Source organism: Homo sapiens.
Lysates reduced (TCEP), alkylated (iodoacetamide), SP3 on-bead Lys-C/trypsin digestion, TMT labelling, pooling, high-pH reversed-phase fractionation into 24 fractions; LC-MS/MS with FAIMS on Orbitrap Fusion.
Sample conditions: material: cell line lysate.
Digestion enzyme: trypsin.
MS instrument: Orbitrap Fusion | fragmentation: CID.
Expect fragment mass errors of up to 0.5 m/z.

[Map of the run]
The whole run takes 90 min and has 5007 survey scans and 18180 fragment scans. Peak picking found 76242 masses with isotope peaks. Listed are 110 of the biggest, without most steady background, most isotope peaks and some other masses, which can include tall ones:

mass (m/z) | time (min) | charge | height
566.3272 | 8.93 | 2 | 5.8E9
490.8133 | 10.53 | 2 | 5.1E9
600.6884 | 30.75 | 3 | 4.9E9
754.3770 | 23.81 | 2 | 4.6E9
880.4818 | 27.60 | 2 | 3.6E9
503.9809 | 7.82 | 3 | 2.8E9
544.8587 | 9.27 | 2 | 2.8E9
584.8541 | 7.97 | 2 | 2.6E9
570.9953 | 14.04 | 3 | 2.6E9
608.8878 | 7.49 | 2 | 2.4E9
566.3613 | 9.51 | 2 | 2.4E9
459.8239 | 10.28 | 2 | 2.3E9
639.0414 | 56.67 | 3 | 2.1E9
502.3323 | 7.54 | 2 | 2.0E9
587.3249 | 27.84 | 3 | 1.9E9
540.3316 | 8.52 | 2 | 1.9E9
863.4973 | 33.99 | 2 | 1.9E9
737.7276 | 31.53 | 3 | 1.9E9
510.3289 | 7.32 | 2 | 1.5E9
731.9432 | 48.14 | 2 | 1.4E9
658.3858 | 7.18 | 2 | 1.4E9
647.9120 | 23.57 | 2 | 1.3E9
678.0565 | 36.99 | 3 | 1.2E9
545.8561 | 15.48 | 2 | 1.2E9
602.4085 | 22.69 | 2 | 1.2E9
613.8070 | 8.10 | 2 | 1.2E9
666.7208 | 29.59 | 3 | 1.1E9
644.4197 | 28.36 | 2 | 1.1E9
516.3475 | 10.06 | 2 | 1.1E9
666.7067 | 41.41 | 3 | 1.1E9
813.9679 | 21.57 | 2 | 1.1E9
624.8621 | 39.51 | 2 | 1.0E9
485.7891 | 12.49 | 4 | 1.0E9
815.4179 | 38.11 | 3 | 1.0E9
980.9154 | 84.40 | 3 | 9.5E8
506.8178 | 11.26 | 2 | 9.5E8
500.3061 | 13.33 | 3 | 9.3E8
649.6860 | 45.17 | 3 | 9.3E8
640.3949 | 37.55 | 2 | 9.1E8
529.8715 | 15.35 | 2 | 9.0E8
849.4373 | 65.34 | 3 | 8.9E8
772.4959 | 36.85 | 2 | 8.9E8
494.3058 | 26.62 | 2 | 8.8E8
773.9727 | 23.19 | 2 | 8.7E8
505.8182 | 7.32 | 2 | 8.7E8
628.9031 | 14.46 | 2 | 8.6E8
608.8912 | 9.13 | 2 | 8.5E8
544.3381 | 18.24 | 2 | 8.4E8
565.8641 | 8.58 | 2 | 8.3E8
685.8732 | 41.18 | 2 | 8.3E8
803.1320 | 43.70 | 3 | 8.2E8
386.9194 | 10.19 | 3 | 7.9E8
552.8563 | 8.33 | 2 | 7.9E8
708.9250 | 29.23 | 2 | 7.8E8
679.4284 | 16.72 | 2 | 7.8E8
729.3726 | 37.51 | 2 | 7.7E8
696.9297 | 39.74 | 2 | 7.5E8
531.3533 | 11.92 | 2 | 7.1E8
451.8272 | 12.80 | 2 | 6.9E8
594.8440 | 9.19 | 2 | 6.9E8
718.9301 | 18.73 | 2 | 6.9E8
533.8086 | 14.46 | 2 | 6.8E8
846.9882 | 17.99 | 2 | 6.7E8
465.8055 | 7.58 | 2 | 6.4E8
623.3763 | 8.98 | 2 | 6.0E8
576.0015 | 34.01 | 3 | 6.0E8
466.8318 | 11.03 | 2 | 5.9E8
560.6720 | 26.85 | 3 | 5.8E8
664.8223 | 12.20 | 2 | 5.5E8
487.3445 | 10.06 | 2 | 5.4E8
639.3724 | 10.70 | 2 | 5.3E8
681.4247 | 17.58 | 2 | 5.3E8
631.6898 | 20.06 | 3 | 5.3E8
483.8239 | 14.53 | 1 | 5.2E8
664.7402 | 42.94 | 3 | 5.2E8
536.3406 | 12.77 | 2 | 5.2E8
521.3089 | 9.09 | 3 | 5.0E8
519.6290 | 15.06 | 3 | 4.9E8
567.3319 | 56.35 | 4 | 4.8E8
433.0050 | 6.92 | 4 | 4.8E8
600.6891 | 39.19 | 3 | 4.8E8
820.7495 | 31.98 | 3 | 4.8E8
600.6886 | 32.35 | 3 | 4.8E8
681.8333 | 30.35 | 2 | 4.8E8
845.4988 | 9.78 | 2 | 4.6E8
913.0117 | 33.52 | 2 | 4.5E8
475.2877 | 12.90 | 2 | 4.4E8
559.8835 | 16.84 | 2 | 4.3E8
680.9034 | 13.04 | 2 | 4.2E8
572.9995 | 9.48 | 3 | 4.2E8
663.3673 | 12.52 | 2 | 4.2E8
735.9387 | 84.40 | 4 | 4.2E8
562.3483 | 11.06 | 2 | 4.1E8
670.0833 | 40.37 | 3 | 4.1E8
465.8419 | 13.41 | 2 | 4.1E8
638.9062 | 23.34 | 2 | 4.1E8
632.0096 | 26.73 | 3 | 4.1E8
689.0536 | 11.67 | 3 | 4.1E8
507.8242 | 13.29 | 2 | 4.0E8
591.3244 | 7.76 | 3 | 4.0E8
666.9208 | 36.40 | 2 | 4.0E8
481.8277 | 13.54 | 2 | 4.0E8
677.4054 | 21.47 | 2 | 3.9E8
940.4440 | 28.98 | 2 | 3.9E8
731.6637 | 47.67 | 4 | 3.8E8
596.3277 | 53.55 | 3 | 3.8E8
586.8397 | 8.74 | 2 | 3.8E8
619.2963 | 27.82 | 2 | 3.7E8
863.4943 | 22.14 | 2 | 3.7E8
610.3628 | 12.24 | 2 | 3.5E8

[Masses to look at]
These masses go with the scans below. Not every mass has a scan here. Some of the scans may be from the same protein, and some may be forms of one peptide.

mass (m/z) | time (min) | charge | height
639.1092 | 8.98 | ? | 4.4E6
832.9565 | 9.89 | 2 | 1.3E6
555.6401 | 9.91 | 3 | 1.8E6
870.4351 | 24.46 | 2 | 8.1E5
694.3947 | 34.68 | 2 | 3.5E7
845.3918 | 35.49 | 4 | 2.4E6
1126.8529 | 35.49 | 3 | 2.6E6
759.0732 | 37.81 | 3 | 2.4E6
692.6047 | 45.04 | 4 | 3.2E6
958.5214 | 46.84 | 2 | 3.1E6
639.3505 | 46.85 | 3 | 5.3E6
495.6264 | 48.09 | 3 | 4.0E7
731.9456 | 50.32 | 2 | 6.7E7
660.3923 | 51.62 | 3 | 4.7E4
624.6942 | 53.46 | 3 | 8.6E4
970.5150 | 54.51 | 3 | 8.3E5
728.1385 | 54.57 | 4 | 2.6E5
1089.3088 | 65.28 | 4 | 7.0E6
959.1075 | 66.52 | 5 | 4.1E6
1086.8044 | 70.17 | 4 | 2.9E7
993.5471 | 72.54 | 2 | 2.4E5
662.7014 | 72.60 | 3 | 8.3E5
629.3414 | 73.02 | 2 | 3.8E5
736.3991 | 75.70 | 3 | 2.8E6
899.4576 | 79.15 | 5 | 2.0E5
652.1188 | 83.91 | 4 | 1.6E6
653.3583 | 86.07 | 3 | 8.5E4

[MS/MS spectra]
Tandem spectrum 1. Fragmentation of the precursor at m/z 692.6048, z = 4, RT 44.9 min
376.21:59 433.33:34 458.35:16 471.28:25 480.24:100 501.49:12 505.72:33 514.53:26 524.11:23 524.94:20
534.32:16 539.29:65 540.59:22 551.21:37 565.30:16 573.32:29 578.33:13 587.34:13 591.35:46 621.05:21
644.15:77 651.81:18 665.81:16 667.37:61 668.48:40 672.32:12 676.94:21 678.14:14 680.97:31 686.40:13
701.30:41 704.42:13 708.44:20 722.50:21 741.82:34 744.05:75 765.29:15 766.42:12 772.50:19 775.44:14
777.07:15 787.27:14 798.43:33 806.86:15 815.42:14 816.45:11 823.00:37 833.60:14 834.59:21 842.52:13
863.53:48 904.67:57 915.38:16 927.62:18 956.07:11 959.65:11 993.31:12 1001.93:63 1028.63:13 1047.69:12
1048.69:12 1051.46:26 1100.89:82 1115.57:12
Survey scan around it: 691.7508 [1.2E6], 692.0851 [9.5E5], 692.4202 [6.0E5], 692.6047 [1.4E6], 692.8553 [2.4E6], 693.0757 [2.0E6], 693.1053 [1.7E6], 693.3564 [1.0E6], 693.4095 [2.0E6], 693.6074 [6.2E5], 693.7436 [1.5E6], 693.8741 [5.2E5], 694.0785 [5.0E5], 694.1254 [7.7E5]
Peak assignments:
376.21  y1 +K[+229.1629]
539.29  y2 +Y
667.37  y3 +Q
676.94  y9²⁺
741.82  y10²⁺ +E
777.07  y11²⁺ +A
915.38  b6
644.15  b9²⁺ +WNA
708.44  b10²⁺ +E
815.42  b12²⁺ +IT
1001.93  b15²⁺ +LQM
587.34  a3
Peptide call: [+229.1629]-C[+57.0215]PQDQGWNAEITLQMVQYK[+229.1629]
Probability: 90%
From: Pleckstrin homology-like domain family A member 1 (PHLDA1, Q8WV24)

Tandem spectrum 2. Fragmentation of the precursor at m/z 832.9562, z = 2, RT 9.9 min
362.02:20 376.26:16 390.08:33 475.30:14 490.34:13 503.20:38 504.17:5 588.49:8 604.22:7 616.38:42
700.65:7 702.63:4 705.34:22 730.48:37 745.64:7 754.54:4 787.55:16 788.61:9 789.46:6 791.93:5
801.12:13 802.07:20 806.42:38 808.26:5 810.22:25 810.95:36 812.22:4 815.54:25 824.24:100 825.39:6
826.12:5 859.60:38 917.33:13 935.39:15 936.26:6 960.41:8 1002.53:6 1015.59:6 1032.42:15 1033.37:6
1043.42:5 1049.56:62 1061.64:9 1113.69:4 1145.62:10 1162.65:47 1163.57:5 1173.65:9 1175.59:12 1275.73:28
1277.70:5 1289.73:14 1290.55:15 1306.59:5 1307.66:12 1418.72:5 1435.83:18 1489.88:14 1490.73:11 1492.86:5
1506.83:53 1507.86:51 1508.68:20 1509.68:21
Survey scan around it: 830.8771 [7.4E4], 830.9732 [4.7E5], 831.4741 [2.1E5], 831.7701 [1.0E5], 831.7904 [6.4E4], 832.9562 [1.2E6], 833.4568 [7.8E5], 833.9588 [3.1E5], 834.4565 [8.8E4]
Peak assignments:
376.26  y1 +K[+229.1629]
490.34  y2 +N
604.22  y3 +N
705.34  y4 +T
806.42  y5 +T
935.39  y6 +E
1049.56  y7 +N
1162.65  y8 +L
1275.73  y9 +L
390.08  b1 +[+229.1629]-C[+57.0215]
503.20  b2 +L
616.38  b3 +L
730.48  b4 +N
859.60  b5 +E
960.41  b6 +T
1061.64  b7 +T
1175.59  b8 +N
1289.73  b9 +N
1032.42  y7-NH3
1145.62  y8-NH3
1043.42  b7-H2O
362.02  a1
475.30  a2
588.49  a3
824.24  precursor-H2O²⁺
504.17  b2 isotope
936.26  y6 isotope
1033.37  y7-NH3 isotope
1163.57  y8 isotope
Peptide call: [+229.1629]-C[+57.0215]LLNETTNNK[+229.1629]
Probability: 99%
From: DNA-directed RNA polymerase I subunit RPA1 (POLR1A, O95602)

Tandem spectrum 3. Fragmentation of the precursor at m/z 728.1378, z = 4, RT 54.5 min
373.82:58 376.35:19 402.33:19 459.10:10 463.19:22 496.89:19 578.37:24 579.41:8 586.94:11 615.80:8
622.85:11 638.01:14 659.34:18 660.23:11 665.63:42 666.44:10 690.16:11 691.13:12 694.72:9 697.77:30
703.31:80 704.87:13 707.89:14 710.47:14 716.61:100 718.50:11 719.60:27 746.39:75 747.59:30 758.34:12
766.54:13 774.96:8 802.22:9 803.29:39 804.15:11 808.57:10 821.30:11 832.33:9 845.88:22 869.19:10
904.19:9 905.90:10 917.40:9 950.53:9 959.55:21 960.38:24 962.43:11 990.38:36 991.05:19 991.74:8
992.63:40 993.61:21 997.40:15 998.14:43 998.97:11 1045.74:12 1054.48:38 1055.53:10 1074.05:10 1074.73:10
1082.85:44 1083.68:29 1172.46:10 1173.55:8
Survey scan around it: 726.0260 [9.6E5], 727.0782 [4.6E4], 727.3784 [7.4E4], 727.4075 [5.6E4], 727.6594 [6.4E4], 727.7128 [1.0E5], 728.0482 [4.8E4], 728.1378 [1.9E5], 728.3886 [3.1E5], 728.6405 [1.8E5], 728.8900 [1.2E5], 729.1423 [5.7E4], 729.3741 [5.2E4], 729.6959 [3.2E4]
Peak assignments:
376.35  y1 +K[+229.1629]
463.19  y2 +S
578.37  y3 +D
746.39  y5 +PA
373.82  y5²⁺
803.29  y6 +G
774.96  y13²⁺
832.33  y14²⁺ +N
959.55  y17²⁺ +PSA
821.30  b5
992.63  b7 +GN
1054.48  b18²⁺
1082.85  b19²⁺ +G
579.41  y3 isotope
747.59  y5 isotope
804.15  y6 isotope
993.61  b7 isotope
Peptide call: [+229.1629]-YLDSLGNPSANGLYDLALGPADSK[+229.1629]
Probability: 99%
From: DNA-directed RNA polymerase I subunit RPA1 (POLR1A, O95602)

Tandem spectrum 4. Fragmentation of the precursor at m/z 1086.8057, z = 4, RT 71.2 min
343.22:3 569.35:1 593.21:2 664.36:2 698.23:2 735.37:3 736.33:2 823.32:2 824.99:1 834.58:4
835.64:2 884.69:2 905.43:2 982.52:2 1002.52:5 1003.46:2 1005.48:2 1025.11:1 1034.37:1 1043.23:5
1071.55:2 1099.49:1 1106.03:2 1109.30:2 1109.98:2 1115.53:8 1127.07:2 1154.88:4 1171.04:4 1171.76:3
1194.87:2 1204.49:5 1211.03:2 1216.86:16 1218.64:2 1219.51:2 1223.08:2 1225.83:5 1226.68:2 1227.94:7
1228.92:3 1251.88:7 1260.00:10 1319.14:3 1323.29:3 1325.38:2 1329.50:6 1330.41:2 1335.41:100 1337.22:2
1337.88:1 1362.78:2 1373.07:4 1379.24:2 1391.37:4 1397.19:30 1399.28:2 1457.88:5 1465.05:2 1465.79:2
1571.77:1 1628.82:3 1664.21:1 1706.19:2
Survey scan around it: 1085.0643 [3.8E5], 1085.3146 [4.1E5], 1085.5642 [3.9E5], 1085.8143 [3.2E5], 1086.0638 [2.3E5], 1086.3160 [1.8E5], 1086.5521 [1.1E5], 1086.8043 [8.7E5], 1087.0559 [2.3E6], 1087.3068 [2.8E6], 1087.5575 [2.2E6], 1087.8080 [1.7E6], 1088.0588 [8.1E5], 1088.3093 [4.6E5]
Peak assignments: -
Peptide call: no confident match

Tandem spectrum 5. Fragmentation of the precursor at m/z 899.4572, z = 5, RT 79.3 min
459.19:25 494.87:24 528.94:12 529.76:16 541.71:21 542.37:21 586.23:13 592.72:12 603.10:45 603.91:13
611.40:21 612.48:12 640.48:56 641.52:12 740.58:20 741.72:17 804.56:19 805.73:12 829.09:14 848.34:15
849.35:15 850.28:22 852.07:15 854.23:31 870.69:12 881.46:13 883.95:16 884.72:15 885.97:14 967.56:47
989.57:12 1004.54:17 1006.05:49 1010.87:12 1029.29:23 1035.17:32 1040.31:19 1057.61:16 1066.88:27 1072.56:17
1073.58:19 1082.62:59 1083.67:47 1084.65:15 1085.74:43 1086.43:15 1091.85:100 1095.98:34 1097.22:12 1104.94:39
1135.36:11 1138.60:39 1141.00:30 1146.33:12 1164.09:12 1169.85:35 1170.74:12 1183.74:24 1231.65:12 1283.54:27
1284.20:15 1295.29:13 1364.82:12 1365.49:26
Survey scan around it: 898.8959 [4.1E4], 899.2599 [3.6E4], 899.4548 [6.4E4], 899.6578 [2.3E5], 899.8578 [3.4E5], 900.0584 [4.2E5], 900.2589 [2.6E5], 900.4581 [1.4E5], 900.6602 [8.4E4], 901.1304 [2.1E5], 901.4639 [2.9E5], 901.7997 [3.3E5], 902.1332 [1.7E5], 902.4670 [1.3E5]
Peak assignments:
611.40  y5
1082.62  y9
1183.74  y10 +T
1072.56  y27³⁺
804.56  b6
1104.94  b19²⁺
1283.54  b22²⁺ +LSR
586.23  b4-H2O
1057.61  b9-H2O
1095.98  b19-H2O²⁺
967.56  y24³⁺ or y8-H2O
1364.82  b23²⁺ or a12
805.73  b6 isotope
1083.67  y9 isotope
Peptide call: [+229.1629]-ESASSILASFGLSNEDLEELSRYPDEQLTPENMPLILR
Probability: 90%
From: Zinc finger protein 638 (ZNF638, Q14966)

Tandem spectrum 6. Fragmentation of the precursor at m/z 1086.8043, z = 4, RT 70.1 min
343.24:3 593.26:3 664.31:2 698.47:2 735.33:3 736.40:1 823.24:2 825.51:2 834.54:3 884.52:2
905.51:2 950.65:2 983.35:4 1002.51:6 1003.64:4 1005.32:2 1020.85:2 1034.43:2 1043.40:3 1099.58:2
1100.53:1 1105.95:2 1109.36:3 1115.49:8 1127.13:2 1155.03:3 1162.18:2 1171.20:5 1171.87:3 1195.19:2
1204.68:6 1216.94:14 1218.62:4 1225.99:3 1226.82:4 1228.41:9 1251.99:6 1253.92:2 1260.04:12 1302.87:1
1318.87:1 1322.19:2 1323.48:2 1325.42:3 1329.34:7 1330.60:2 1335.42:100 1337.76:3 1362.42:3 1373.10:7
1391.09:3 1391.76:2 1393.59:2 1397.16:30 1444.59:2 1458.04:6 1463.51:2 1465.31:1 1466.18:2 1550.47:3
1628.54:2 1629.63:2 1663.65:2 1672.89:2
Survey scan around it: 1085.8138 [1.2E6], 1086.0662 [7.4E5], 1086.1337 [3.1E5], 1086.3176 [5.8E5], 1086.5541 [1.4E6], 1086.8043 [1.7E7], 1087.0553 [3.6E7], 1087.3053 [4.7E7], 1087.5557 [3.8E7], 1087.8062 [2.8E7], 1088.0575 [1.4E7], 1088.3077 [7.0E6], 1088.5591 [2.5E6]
Peak assignments: -
Peptide call: unassigned

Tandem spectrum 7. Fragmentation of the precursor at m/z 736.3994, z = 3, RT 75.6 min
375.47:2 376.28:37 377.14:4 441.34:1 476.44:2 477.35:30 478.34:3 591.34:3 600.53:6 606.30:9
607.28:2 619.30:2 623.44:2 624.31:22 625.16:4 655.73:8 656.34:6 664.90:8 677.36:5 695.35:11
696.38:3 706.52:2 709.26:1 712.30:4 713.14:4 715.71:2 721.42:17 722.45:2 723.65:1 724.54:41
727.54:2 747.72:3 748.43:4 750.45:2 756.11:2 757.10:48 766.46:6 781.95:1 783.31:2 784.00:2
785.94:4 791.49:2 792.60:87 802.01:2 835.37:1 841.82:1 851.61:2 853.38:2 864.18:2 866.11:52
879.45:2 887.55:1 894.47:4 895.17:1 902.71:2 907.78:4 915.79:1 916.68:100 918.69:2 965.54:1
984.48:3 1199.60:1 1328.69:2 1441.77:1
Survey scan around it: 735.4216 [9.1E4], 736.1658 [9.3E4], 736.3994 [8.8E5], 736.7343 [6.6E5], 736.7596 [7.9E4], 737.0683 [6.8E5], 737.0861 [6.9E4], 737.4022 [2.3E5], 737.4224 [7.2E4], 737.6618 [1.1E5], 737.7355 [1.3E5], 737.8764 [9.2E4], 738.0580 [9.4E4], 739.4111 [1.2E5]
Peak assignments:
376.28  y1 +K[+229.1629]
477.35  y2 +T
624.31  y3 +F
695.35  y4 +A
766.46  y5 +A
879.45  y6 +L
619.30  b3 +[+229.1629]-EFL
706.52  b4 +S
984.48  b6 +FM
1199.60  b8 +NT
600.53  b8²⁺
664.90  b9²⁺ +E
1441.77  b10 +L
721.42  b10²⁺
757.10  b11²⁺ +A
792.60  b12²⁺ +A
866.11  b13²⁺ +F
916.68  b14²⁺ +T
606.30  y3-H2O
785.94  y12-H2O²⁺
655.73  b9-H2O²⁺
712.30  b10-H2O²⁺
377.14  y1 isotope
607.28  y3-H2O isotope
625.16  y3 isotope
696.38  y4 isotope
Peptide call: [+229.1629]-EFLSFMNTELAAFTK[+229.1629]
Probability: 99%
From: Protein S100-A11 (S100A11, P31949)

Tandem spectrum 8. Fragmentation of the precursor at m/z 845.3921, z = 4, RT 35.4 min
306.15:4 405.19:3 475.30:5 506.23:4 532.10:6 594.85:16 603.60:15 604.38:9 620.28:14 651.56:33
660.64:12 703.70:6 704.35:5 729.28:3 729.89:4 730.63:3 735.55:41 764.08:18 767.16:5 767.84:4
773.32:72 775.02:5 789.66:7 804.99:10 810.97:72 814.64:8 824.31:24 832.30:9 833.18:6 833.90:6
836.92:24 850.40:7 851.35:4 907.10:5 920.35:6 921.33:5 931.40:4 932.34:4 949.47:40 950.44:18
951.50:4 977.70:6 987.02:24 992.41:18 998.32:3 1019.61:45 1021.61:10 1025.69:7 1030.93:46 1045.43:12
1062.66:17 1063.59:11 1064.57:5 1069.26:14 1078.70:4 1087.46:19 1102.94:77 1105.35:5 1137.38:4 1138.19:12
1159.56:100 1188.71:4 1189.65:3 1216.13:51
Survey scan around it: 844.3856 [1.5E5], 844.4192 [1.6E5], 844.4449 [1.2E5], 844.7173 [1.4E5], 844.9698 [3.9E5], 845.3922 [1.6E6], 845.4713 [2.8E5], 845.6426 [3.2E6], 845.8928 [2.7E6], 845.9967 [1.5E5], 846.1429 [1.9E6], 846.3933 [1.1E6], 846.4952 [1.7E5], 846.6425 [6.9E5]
Peak assignments:
306.15  y2 +MR
620.28  y5 +NTV
735.55  y6 +D
850.40  y7 +D
949.47  y8 +V
475.30  y8²⁺
1062.66  y9 +L
532.10  y9²⁺
907.10  y16²⁺
987.02  y17²⁺ +C[+57.0215]
1030.93  y18²⁺ +S
603.60  b3 +[+229.1629]-IME
789.66  b5 +EG
977.70  b7 +MG
660.64  b10²⁺ +QTI
1102.94  b18²⁺
1021.61  y18-H2O²⁺
1188.71  b9-H2O
1087.46  y19²⁺ or b8-H2O
851.35  y7 isotope
950.44  y8 isotope
1063.59  y9 isotope
Peptide call: [+229.1629]-IMEEGMGQTISC[+57.0215]PAHGC[+57.0215]DILVDDNTVMR
Probability: 99%
From: E3 ubiquitin-protein ligase ARIH1 (ARIH1, Q9Y4X5)

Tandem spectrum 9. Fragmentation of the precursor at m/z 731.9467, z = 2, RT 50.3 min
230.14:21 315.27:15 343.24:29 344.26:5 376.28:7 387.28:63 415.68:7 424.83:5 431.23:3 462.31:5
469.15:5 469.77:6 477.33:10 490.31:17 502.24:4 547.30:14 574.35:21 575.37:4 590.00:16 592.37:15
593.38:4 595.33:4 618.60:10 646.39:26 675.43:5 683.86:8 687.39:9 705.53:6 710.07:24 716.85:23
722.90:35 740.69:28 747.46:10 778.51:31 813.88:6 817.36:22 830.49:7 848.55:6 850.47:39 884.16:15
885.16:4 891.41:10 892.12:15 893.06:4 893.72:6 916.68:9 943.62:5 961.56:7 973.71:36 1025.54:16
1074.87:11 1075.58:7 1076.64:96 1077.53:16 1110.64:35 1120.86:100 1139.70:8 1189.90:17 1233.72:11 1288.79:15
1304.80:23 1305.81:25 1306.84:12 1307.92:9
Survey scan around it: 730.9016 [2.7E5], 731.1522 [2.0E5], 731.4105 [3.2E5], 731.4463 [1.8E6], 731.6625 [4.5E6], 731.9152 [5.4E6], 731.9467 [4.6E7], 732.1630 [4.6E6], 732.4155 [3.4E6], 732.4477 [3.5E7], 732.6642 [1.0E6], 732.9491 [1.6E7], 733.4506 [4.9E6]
Peak assignments:
387.28  y3 +IVR
502.24  y4 +D
817.36  y7 +TTL
916.68  y8 +V
973.71  y9 +G
1120.86  y10 +F
343.24  b1 +[+229.1629]-I
490.31  b2 +F
547.30  b3 +G
646.39  b4 +V
747.46  b5 +T
848.55  b6 +T
961.56  b7 +L
1076.64  b8 +D
1189.90  b9 +I
1288.79  b10 +V
830.49  b6-H2O
943.62  b7-H2O
315.27  a1
462.31  a2
722.90  precursor-H2O²⁺
1077.53  b8 isotope
Peptide call: [+229.1629]-IFGVTTLDIVR
Probability: 99%
From: Malate dehydrogenase, mitochondrial (MDH2, P40926)

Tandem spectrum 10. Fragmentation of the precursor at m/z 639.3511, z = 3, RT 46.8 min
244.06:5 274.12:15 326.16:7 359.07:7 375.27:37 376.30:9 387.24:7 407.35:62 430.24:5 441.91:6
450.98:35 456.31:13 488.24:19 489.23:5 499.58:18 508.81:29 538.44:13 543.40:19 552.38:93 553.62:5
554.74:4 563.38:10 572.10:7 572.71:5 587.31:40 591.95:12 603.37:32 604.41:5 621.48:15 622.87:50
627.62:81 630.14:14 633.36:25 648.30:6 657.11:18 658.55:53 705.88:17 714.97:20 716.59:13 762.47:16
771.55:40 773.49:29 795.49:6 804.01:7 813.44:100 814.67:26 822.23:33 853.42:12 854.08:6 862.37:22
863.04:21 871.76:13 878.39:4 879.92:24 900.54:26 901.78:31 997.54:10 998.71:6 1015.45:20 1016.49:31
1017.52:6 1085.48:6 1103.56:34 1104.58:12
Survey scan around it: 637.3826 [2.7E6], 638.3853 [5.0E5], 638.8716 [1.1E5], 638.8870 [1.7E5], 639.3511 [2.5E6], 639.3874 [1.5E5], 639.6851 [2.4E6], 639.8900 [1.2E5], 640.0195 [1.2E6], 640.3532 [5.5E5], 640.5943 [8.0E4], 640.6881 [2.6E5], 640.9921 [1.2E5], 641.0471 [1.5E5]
Peak assignments:
274.12  y2 +VR
375.27  y3 +T
488.24  y4 +L
603.37  y5 +D
716.59  y6 +L
813.44  y7 +P
407.35  y7²⁺
900.54  y8 +S
450.98  y8²⁺
1015.45  y9 +D
572.71  y10²⁺ +Q
630.14  y11²⁺ +D
456.31  b2 +[+229.1629]-LL
587.31  b3 +M
658.55  b4 +A
773.49  b5 +D
1016.49  b7 +QD
1103.56  b8 +S
552.38  b8²⁺
714.97  b11²⁺ +PLD
771.55  b12²⁺ +L
822.23  b13²⁺ +T
871.76  b14²⁺ +V
795.49  y7-H2O
441.91  y8-H2O²⁺
563.38  y10-H2O²⁺
1085.48  b8-H2O
543.40  b8-H2O²⁺
591.95  b9-H2O²⁺
648.30  b10-H2O²⁺
705.88  b11-H2O²⁺
762.47  b12-H2O²⁺
633.36  precursor-H2O³⁺
376.30  y3 isotope
489.23  y4 isotope
604.41  y5 isotope
1017.52  b7 isotope
1104.58  b8 isotope
Peptide call: [+229.1629]-LLMADQDSPLDLTVR
Probability: 99%
From: Ligand-dependent corepressor (LCOR, Q96JN0)

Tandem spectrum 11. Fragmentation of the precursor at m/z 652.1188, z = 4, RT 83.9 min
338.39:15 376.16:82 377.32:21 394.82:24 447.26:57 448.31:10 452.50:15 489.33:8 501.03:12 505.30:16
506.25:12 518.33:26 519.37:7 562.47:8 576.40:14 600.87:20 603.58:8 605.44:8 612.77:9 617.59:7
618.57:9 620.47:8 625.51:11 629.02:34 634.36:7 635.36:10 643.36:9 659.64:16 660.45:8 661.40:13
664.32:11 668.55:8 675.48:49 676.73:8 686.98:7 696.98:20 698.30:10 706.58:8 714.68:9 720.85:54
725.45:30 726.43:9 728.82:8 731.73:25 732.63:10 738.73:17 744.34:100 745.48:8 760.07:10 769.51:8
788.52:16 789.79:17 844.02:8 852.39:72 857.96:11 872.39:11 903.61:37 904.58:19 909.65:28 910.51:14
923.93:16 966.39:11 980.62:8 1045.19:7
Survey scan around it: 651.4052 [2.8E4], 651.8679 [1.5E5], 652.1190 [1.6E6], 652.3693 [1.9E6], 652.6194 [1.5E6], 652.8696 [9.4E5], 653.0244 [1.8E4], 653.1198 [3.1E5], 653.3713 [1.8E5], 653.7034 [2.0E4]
Peak assignments:
376.16  y1 +K[+229.1629]
447.26  y2 +A
518.33  y3 +A
852.39  y14²⁺
909.65  y15²⁺ +D
966.39  y16²⁺ +L
576.40  b4
675.48  b5 +V
788.52  b6 +L
903.61  b7 +D
760.07  b13²⁺
377.32  y1 isotope
448.31  y2 isotope
519.37  y3 isotope
904.58  b7 isotope
Peptide call: [+229.1629]-AGAFVLDPMC[+57.0215]GLGTILLEAAK[+229.1629]
Probability: 90%
From: U6 snRNA (guanine-N(2))-methyltransferase THUMPD2 (THUMPD2, Q9BTF0)

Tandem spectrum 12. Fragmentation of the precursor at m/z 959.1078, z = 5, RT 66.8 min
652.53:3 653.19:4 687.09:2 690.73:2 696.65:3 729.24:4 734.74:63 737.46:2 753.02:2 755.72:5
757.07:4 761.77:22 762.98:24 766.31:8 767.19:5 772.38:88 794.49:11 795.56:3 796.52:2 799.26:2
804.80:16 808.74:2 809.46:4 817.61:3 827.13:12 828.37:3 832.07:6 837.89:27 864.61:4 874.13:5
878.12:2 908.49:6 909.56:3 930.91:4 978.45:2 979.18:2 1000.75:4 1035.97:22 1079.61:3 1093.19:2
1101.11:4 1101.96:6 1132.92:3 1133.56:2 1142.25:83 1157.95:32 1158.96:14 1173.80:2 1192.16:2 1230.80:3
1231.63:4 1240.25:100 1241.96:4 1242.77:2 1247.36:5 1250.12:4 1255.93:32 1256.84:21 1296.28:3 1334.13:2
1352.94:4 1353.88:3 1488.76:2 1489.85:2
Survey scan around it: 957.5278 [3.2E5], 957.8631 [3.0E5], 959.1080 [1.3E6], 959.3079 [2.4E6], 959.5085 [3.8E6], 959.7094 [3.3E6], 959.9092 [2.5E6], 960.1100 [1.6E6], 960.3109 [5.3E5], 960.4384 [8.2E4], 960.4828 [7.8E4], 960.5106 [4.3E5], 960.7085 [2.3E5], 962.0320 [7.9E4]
Peak assignments:
737.46  y4
794.49  y5 +G
1079.61  y8 +GLD
1035.97  y17²⁺
761.77  y19³⁺ +PD
827.13  y21³⁺ +PV
1157.95  b18²⁺
804.80  b19³⁺ +P
1255.93  b20²⁺ +V
837.89  b20³⁺
795.56  y5 isotope
Peptide call: [+229.1629]-EPILNIHDLTQIHSDMNLPVPDPILLTNSHDGLDGPTYK[+229.1629]
Probability: 98%
From: Proteasome activator complex subunit 3 (PSME3, P61289)

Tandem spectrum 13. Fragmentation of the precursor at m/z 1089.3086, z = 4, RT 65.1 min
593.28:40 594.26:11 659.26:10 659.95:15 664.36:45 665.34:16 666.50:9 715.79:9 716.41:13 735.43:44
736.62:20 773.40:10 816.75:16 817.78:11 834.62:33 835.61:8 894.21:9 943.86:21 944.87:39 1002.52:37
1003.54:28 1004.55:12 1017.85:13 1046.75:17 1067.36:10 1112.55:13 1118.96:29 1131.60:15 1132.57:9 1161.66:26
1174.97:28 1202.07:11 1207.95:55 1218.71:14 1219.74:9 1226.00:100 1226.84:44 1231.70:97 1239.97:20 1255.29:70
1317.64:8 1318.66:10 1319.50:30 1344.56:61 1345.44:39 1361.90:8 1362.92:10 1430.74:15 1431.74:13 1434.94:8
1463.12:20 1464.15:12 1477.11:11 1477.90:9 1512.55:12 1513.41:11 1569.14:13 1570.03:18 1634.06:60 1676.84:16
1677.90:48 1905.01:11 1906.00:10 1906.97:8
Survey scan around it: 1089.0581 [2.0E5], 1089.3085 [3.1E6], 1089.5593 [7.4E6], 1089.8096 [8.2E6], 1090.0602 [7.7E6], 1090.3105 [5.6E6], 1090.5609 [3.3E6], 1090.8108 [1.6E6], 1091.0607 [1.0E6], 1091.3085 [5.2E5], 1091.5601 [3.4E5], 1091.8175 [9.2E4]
Peak assignments:
593.28  y5
664.36  y6 +A
735.43  y7 +A
1002.52  y10 +PAV
1218.71  y12 +ES
1017.85  y20²⁺
1067.36  y21²⁺ +V
1226.00  y24²⁺ +PGY
1318.66  y25²⁺ +W
1463.12  y29²⁺
1131.60  b7
1317.64  b8 +W
1430.74  b9 +L
1905.01  b14
1344.56  b21²⁺
1477.11  b24²⁺ +PPA
1512.55  b25²⁺ +A
1569.14  b26²⁺ +I
834.62  y8 or y17²⁺
1676.84  b28²⁺ or y32²⁺
594.26  y5 isotope
665.34  y6 isotope
736.62  y7 isotope
1132.57  b7 isotope
1219.74  y12 isotope
1431.74  b9 isotope
1906.00  b14 isotope
Peptide call: [+229.1629]-LPEEW[+31.9898]SQWLGGSSWPGYVRPLPPAAIESPAVAAPAYSR
Probability: 75%
Alternative assignments: [+229.1629]-LPEEWSQW[+31.9898]LGGSSWPGYVRPLPPAAIESPAVAAPAYSR 5%
From: Heat shock protein beta-1 (HSPB1, P04792), if the peptide is right

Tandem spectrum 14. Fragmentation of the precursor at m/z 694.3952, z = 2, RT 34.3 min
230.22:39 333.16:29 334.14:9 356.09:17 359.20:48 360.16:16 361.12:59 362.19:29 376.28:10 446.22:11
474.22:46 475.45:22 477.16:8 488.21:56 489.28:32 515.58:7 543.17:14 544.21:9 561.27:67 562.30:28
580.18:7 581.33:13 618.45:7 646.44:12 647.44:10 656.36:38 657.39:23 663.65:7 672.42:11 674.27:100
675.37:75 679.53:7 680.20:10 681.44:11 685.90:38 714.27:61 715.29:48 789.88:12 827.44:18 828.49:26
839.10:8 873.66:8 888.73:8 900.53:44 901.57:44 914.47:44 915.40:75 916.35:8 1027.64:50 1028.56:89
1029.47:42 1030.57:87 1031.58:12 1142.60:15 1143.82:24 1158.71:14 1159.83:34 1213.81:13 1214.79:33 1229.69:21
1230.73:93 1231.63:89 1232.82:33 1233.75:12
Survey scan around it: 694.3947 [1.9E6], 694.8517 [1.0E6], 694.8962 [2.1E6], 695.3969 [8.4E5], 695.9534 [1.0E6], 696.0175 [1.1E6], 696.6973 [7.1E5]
Peak assignments:
359.20  y3 +LAR
488.21  y4 +E
714.27  y6 +PE
827.44  y7 +L
914.47  y8 +S
1027.64  y9 +L
361.12  b1 +[+229.1629]-M
474.22  b2 +L
561.27  b3 +S
674.27  b4 +L
900.53  b6 +PE
1142.60  b8 +EL
543.17  b3-H2O
656.36  b4-H2O
333.16  a1
446.22  a2
646.44  a4
360.16  y3 isotope
562.30  b3 isotope
Peptide call: [+229.1629]-MLSLPEELAR
Probability: 99%
From: [Pyruvate dehydrogenase [acetyl-transferring]]-phosphatase 1, mitochondrial (PDP1, Q9P0J1)

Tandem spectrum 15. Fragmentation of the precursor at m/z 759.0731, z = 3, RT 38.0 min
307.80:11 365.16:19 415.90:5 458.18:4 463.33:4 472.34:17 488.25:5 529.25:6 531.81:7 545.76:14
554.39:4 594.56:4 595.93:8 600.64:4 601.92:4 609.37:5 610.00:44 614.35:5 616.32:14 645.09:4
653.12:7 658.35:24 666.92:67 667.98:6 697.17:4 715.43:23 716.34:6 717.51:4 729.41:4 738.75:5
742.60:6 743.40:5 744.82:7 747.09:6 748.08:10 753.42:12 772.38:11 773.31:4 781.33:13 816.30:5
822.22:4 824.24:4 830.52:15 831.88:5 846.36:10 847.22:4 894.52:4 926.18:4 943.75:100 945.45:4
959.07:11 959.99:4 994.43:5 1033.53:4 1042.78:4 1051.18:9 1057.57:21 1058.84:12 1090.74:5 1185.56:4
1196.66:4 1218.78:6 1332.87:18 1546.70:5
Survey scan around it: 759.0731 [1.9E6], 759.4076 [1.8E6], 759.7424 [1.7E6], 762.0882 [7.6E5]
Peak assignments:
488.25  y4
616.32  y5 +Q
715.43  y6 +V
846.36  y7 +M
1057.57  y9 +NP
529.25  y9²⁺
1185.56  y10 +Q
1546.70  y13 +TIF
945.45  y16²⁺ +IDD
614.35  b3 +[+229.1629]-RID
307.80  b3²⁺
729.41  b4 +D
365.16  b4²⁺
415.90  b5²⁺ +T
1090.74  b7 +IF
545.76  b7²⁺
1218.78  b8 +Q
610.00  b8²⁺
781.33  b11²⁺ +NPM
894.52  b13²⁺ +VQ
959.07  b14²⁺ +E
1051.18  b16²⁺ +AI
472.34  y8²⁺ or b6²⁺
666.92  y11²⁺ or b9²⁺
772.38  b11-H2O²⁺ or b11-NH3²⁺
830.52  b5 or b12²⁺
943.75  b6 or y8
1332.87  y11 or b9
753.42  precursor-H2O³⁺
716.34  y6 isotope
847.22  y7 isotope
Peptide call: [+229.1629]-RIDDTIFQNPMVQEAIR
Probability: 99%
From: E3 ubiquitin-protein ligase XIAP (XIAP, P98170)

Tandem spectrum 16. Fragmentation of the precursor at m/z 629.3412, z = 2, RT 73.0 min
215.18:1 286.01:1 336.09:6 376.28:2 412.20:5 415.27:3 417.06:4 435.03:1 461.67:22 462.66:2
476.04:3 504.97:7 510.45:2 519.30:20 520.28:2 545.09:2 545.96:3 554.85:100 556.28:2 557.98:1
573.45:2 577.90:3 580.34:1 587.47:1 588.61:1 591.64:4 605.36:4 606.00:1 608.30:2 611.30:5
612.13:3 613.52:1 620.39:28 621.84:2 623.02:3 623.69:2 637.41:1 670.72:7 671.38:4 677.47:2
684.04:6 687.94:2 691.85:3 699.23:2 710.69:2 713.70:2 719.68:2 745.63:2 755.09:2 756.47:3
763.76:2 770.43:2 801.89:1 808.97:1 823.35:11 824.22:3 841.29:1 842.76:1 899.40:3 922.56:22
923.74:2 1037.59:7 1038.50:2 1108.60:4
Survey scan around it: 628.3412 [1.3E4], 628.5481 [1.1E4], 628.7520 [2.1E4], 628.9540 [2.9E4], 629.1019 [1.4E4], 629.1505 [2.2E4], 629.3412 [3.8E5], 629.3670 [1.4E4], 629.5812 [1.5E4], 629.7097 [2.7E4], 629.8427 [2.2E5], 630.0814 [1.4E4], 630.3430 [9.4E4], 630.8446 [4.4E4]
Peak assignments:
336.09  y3 +DAM
823.35  b5
922.56  b6 +V
1037.59  b7 +D
1108.60  b8 +A
417.06  y4-H2O
605.36  b3-H2O
620.39  precursor-H2O²⁺
824.22  b5 isotope
923.74  b6 isotope
1038.50  b7 isotope
Peptide call: [+229.1629]-FVFSLVDAM
Probability: 99%
From: Malate dehydrogenase, mitochondrial (MDH2, P40926)

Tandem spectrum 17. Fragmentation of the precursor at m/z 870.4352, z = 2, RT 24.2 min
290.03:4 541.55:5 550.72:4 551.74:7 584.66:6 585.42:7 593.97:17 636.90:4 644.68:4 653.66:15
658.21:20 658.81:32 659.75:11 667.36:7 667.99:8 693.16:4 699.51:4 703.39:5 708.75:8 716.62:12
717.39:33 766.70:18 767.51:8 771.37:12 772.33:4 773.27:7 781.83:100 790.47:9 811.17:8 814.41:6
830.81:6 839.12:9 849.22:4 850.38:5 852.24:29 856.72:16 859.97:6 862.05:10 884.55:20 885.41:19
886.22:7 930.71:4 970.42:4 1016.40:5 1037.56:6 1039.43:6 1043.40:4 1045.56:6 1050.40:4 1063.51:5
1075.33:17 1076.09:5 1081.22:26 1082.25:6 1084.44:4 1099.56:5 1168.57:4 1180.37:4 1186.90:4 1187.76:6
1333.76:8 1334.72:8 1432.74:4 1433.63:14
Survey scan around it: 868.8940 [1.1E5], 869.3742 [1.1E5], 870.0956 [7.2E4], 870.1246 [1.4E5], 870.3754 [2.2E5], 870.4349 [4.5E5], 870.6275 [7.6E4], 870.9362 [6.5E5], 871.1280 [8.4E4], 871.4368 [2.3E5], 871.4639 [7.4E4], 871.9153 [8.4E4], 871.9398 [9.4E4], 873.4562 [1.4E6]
Peak assignments:
658.21  b3 +[+229.1629]-YQH
771.37  b4 +L
884.55  b5 +I
1099.56  b7 +TN
593.97  b8²⁺ +S
1333.76  b9 +F
1432.74  b10 +V
781.83  b11²⁺ +E
290.03  y2-H2O
1168.57  b8-H2O
856.72  a5 or y7
772.33  b4 isotope
Peptide call: [+229.1629]-YQHLITNSFVEC[+57.0215]
Probability: 99%
From: E3 ubiquitin-protein ligase ARIH1 (ARIH1, Q9Y4X5)

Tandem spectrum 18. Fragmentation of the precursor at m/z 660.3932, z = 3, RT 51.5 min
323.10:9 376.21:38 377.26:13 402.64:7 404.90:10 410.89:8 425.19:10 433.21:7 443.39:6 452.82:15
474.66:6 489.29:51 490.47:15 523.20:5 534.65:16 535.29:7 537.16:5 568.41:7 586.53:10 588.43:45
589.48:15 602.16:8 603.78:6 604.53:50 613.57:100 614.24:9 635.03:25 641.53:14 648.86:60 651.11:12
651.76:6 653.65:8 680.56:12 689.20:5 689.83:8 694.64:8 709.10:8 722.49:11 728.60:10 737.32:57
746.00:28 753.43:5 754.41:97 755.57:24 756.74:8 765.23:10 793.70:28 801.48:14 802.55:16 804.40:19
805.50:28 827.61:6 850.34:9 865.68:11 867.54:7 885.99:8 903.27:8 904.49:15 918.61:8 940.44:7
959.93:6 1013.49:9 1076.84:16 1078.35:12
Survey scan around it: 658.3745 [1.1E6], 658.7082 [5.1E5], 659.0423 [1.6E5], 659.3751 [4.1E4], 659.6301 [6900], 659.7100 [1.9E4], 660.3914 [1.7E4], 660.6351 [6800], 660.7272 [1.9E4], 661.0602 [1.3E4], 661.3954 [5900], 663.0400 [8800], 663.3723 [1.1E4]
Peak assignments:
376.21  y1 +K[+229.1629]
489.29  y2 +L
804.40  y5 +N[+0.9840]SI
402.64  y5²⁺
613.57  y9²⁺
754.41  b4
474.66  b6²⁺ +PP
588.43  b8²⁺ +QV
746.00  b11²⁺ +N[+0.9840]SI
443.39  y6-H2O²⁺
604.53  y9-H2O²⁺
680.56  b10-H2O²⁺
490.47  y2 isotope
755.57  b4 isotope
Peptide call: [+229.1629]-FYLTPPQVN[+0.9840]SILK[+229.1629]
Probability: 95%
From: [Pyruvate dehydrogenase [acetyl-transferring]]-phosphatase 1, mitochondrial (PDP1, Q9P0J1)

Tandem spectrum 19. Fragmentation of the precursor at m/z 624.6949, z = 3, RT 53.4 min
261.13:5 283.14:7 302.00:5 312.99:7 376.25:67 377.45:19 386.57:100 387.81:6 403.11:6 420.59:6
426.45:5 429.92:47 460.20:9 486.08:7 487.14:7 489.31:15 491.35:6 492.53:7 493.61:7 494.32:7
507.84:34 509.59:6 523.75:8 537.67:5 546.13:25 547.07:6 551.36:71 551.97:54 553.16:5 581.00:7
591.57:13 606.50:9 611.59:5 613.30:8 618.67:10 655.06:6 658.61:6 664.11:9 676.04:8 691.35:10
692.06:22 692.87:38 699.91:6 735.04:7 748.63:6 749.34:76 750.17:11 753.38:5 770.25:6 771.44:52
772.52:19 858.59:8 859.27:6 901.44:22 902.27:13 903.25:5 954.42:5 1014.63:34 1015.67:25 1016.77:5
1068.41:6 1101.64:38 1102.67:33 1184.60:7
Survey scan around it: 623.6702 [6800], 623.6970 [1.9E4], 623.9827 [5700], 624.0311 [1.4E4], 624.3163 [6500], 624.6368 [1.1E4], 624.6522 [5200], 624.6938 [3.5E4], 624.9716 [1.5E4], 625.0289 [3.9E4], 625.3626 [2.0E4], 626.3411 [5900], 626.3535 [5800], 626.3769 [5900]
Peak assignments:
376.25  y1 +K[+229.1629]
489.31  y2 +L
546.13  y3 +G
771.44  y5 +PQ
386.57  y5²⁺
858.59  y6 +S
429.92  y6²⁺
691.35  y10²⁺
748.63  y11²⁺ +D
901.44  b5
1014.63  b6 +I
507.84  b6²⁺
1101.64  b7 +S
551.36  b7²⁺
664.11  b9²⁺ +PQ
749.34  b11²⁺ +GL
753.38  y5-H2O
618.67  precursor-H2O³⁺
547.07  y3 isotope
772.52  y5 isotope
902.27  b5 isotope
1015.67  b6 isotope
1102.67  b7 isotope
Peptide call: [+229.1629]-FDVYFISPQGLK[+229.1629]
Probability: 99%
From: Methyl-CpG-binding domain protein 4 (MBD4, O95243)

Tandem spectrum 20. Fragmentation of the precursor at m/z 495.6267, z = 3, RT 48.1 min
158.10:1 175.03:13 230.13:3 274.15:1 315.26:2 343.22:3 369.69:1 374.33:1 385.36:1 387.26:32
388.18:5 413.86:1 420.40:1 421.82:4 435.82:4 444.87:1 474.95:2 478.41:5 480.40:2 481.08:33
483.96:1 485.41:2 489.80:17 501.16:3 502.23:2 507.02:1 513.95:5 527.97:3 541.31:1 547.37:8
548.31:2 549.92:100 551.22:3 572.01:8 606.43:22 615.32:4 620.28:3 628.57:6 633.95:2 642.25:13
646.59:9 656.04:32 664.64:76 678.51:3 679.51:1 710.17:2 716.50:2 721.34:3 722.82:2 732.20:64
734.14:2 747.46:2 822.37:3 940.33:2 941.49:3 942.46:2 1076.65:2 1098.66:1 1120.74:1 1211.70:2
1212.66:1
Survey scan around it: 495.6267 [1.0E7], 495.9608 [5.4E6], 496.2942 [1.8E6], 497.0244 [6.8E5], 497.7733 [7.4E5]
Peak assignments: -
Peptide call: not identified

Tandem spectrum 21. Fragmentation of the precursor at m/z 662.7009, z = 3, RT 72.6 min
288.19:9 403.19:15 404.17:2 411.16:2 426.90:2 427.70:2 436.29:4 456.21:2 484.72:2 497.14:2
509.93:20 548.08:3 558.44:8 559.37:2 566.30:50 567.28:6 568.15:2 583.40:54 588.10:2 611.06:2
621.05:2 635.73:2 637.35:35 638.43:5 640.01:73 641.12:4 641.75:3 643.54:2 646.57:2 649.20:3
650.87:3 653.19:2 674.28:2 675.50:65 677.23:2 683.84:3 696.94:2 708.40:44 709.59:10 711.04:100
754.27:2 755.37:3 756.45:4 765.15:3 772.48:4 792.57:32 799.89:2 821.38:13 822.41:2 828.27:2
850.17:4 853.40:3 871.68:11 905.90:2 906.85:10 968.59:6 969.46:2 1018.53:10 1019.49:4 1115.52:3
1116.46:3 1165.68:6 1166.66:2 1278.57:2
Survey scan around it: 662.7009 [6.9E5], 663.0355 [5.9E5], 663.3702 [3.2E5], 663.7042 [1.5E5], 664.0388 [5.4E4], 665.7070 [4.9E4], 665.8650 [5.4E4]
Peak assignments:
288.19  y2 +LR
403.19  y3 +D
566.30  y4 +Y
637.35  y5 +A
708.40  y6 +A
821.38  y7 +L
411.16  y7²⁺
968.59  y8 +F
1115.52  y9 +F
558.44  y9²⁺
772.48  b5
871.68  b6 +V
1018.53  b7 +F
509.93  b7²⁺
1165.68  b8 +F
583.40  b8²⁺
640.01  b9²⁺ +L
675.50  b10²⁺ +A
711.04  b11²⁺ +A
792.57  b12²⁺ +Y
850.17  b13²⁺ +D
906.85  b14²⁺ +L
755.37  b5-NH3
404.17  y3 isotope
567.28  y4 isotope
638.43  y5 isotope
709.59  y6 isotope
969.46  y8 isotope
1019.49  b7 isotope
1116.46  y9 isotope
1166.66  b8 isotope
Peptide call: [+229.1629]-LINDSVFFLAAYDLR
Probability: 99%
From: Tubulin-specific chaperone C (TBCC, Q15814)

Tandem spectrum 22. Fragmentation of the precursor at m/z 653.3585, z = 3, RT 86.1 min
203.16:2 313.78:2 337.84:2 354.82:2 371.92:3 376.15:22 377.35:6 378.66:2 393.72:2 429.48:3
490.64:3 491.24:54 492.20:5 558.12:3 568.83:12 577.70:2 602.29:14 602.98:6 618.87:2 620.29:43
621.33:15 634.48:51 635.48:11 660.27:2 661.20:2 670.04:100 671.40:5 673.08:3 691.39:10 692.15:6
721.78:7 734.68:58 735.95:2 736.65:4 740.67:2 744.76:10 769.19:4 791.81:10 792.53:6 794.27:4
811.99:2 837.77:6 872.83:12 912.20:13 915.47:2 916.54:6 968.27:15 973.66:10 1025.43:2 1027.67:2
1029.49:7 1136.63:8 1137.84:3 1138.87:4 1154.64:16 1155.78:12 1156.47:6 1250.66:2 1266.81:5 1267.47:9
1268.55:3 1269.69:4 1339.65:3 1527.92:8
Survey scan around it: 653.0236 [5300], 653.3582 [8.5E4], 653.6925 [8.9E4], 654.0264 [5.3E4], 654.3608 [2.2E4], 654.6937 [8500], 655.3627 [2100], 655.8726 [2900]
Peak assignments:
376.15  y1 +K[+229.1629]
620.29  y3 +ML
1267.47  y8
634.48  y8²⁺
670.04  b9²⁺
602.29  y3-H2O
1250.66  y8-NH3
691.39  y9²⁺ or b4
791.81  b11²⁺ or y11²⁺
621.33  y3 isotope
1268.55  y8 isotope
Peptide call: [+229.1629]-M[+15.9949]SLNERFTNMLK[+229.1629]
Probability: 95%
From: Chromatin target of PRMT1 protein (CHTOP, Q9Y3Y2)

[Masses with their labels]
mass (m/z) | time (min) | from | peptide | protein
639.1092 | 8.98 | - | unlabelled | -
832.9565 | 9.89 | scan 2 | [+229.1629]-C[+57.0215]LLNETTNNK[+229.1629] | POLR1A
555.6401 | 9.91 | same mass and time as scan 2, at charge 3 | [+229.1629]-C[+57.0215]LLNETTNNK[+229.1629] | POLR1A
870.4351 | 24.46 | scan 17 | [+229.1629]-YQHLITNSFVEC[+57.0215] | ARIH1
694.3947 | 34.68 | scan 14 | [+229.1629]-MLSLPEELAR | PDP1
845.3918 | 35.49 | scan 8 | [+229.1629]-IMEEGMGQTISC[+57.0215]PAHGC[+57.0215]DILVDDNTVMR | ARIH1
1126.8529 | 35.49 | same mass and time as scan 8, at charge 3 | [+229.1629]-IMEEGMGQTISC[+57.0215]PAHGC[+57.0215]DILVDDNTVMR | ARIH1
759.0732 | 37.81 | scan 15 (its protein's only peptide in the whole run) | [+229.1629]-RIDDTIFQNPMVQEAIR | XIAP (rests on one peptide)
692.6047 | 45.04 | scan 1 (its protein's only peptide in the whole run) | [+229.1629]-C[+57.0215]PQDQGWNAEITLQMVQYK[+229.1629] | PHLDA1 (rests on one peptide)
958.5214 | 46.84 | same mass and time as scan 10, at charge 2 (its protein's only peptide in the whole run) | [+229.1629]-LLMADQDSPLDLTVR | LCOR (rests on one peptide)
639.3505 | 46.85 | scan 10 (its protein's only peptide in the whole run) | [+229.1629]-LLMADQDSPLDLTVR | LCOR (rests on one peptide)
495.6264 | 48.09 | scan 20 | unlabelled | -
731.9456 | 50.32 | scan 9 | [+229.1629]-IFGVTTLDIVR | MDH2
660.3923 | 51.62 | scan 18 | [+229.1629]-FYLTPPQVN[+0.9840]SILK[+229.1629] | PDP1
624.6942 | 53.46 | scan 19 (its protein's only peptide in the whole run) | [+229.1629]-FDVYFISPQGLK[+229.1629] | MBD4 (rests on one peptide)
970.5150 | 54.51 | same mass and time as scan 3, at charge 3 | [+229.1629]-YLDSLGNPSANGLYDLALGPADSK[+229.1629] | POLR1A
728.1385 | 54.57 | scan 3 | [+229.1629]-YLDSLGNPSANGLYDLALGPADSK[+229.1629] | POLR1A
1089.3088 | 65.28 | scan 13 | [+229.1629]-LPEEW[+31.9898]SQWLGGSSWPGYVRPLPPAAIESPAVAAPAYSR (uncertain) | HSPB1, if the peptide is right
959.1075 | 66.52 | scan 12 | [+229.1629]-EPILNIHDLTQIHSDMNLPVPDPILLTNSHDGLDGPTYK[+229.1629] | PSME3
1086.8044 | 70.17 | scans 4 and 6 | unlabelled | -
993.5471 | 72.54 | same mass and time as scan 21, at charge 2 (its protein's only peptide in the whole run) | [+229.1629]-LINDSVFFLAAYDLR | TBCC (rests on one peptide)
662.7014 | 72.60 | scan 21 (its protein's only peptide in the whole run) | [+229.1629]-LINDSVFFLAAYDLR | TBCC (rests on one peptide)
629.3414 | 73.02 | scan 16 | [+229.1629]-FVFSLVDAM | MDH2
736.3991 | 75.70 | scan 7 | [+229.1629]-EFLSFMNTELAAFTK[+229.1629] | S100A11
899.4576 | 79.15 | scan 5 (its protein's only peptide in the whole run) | [+229.1629]-ESASSILASFGLSNEDLEELSRYPDEQLTPENMPLILR | ZNF638 (rests on one peptide)
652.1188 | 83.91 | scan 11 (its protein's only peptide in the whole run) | [+229.1629]-AGAFVLDPMC[+57.0215]GLGTILLEAAK[+229.1629] | THUMPD2 (rests on one peptide)
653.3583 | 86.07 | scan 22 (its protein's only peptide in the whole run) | [+229.1629]-M[+15.9949]SLNERFTNMLK[+229.1629] | CHTOP (rests on one peptide)

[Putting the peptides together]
- Scans 2 and 3: 2 peptides of DNA-directed RNA polymerase I subunit RPA1 (POLR1A, O95602). These scans cover residues 38-61 and 1562-1571 of its 1720 residues.
- Scans 8 and 17: 2 peptides of E3 ubiquitin-protein ligase ARIH1 (ARIH1, Q9Y4X5). These scans cover residues 220-247 and 258-269 of its 557 residues.
- Scans 9 and 16: 2 peptides of Malate dehydrogenase, mitochondrial (MDH2, P40926). These scans cover residues 166-176 and 258-266 of its 338 residues.
- Scans 14 and 18: 2 peptides of [Pyruvate dehydrogenase [acetyl-transferring]]-phosphatase 1, mitochondrial (PDP1, Q9P0J1). These scans cover residues 78-90 and 503-512 of its 537 residues.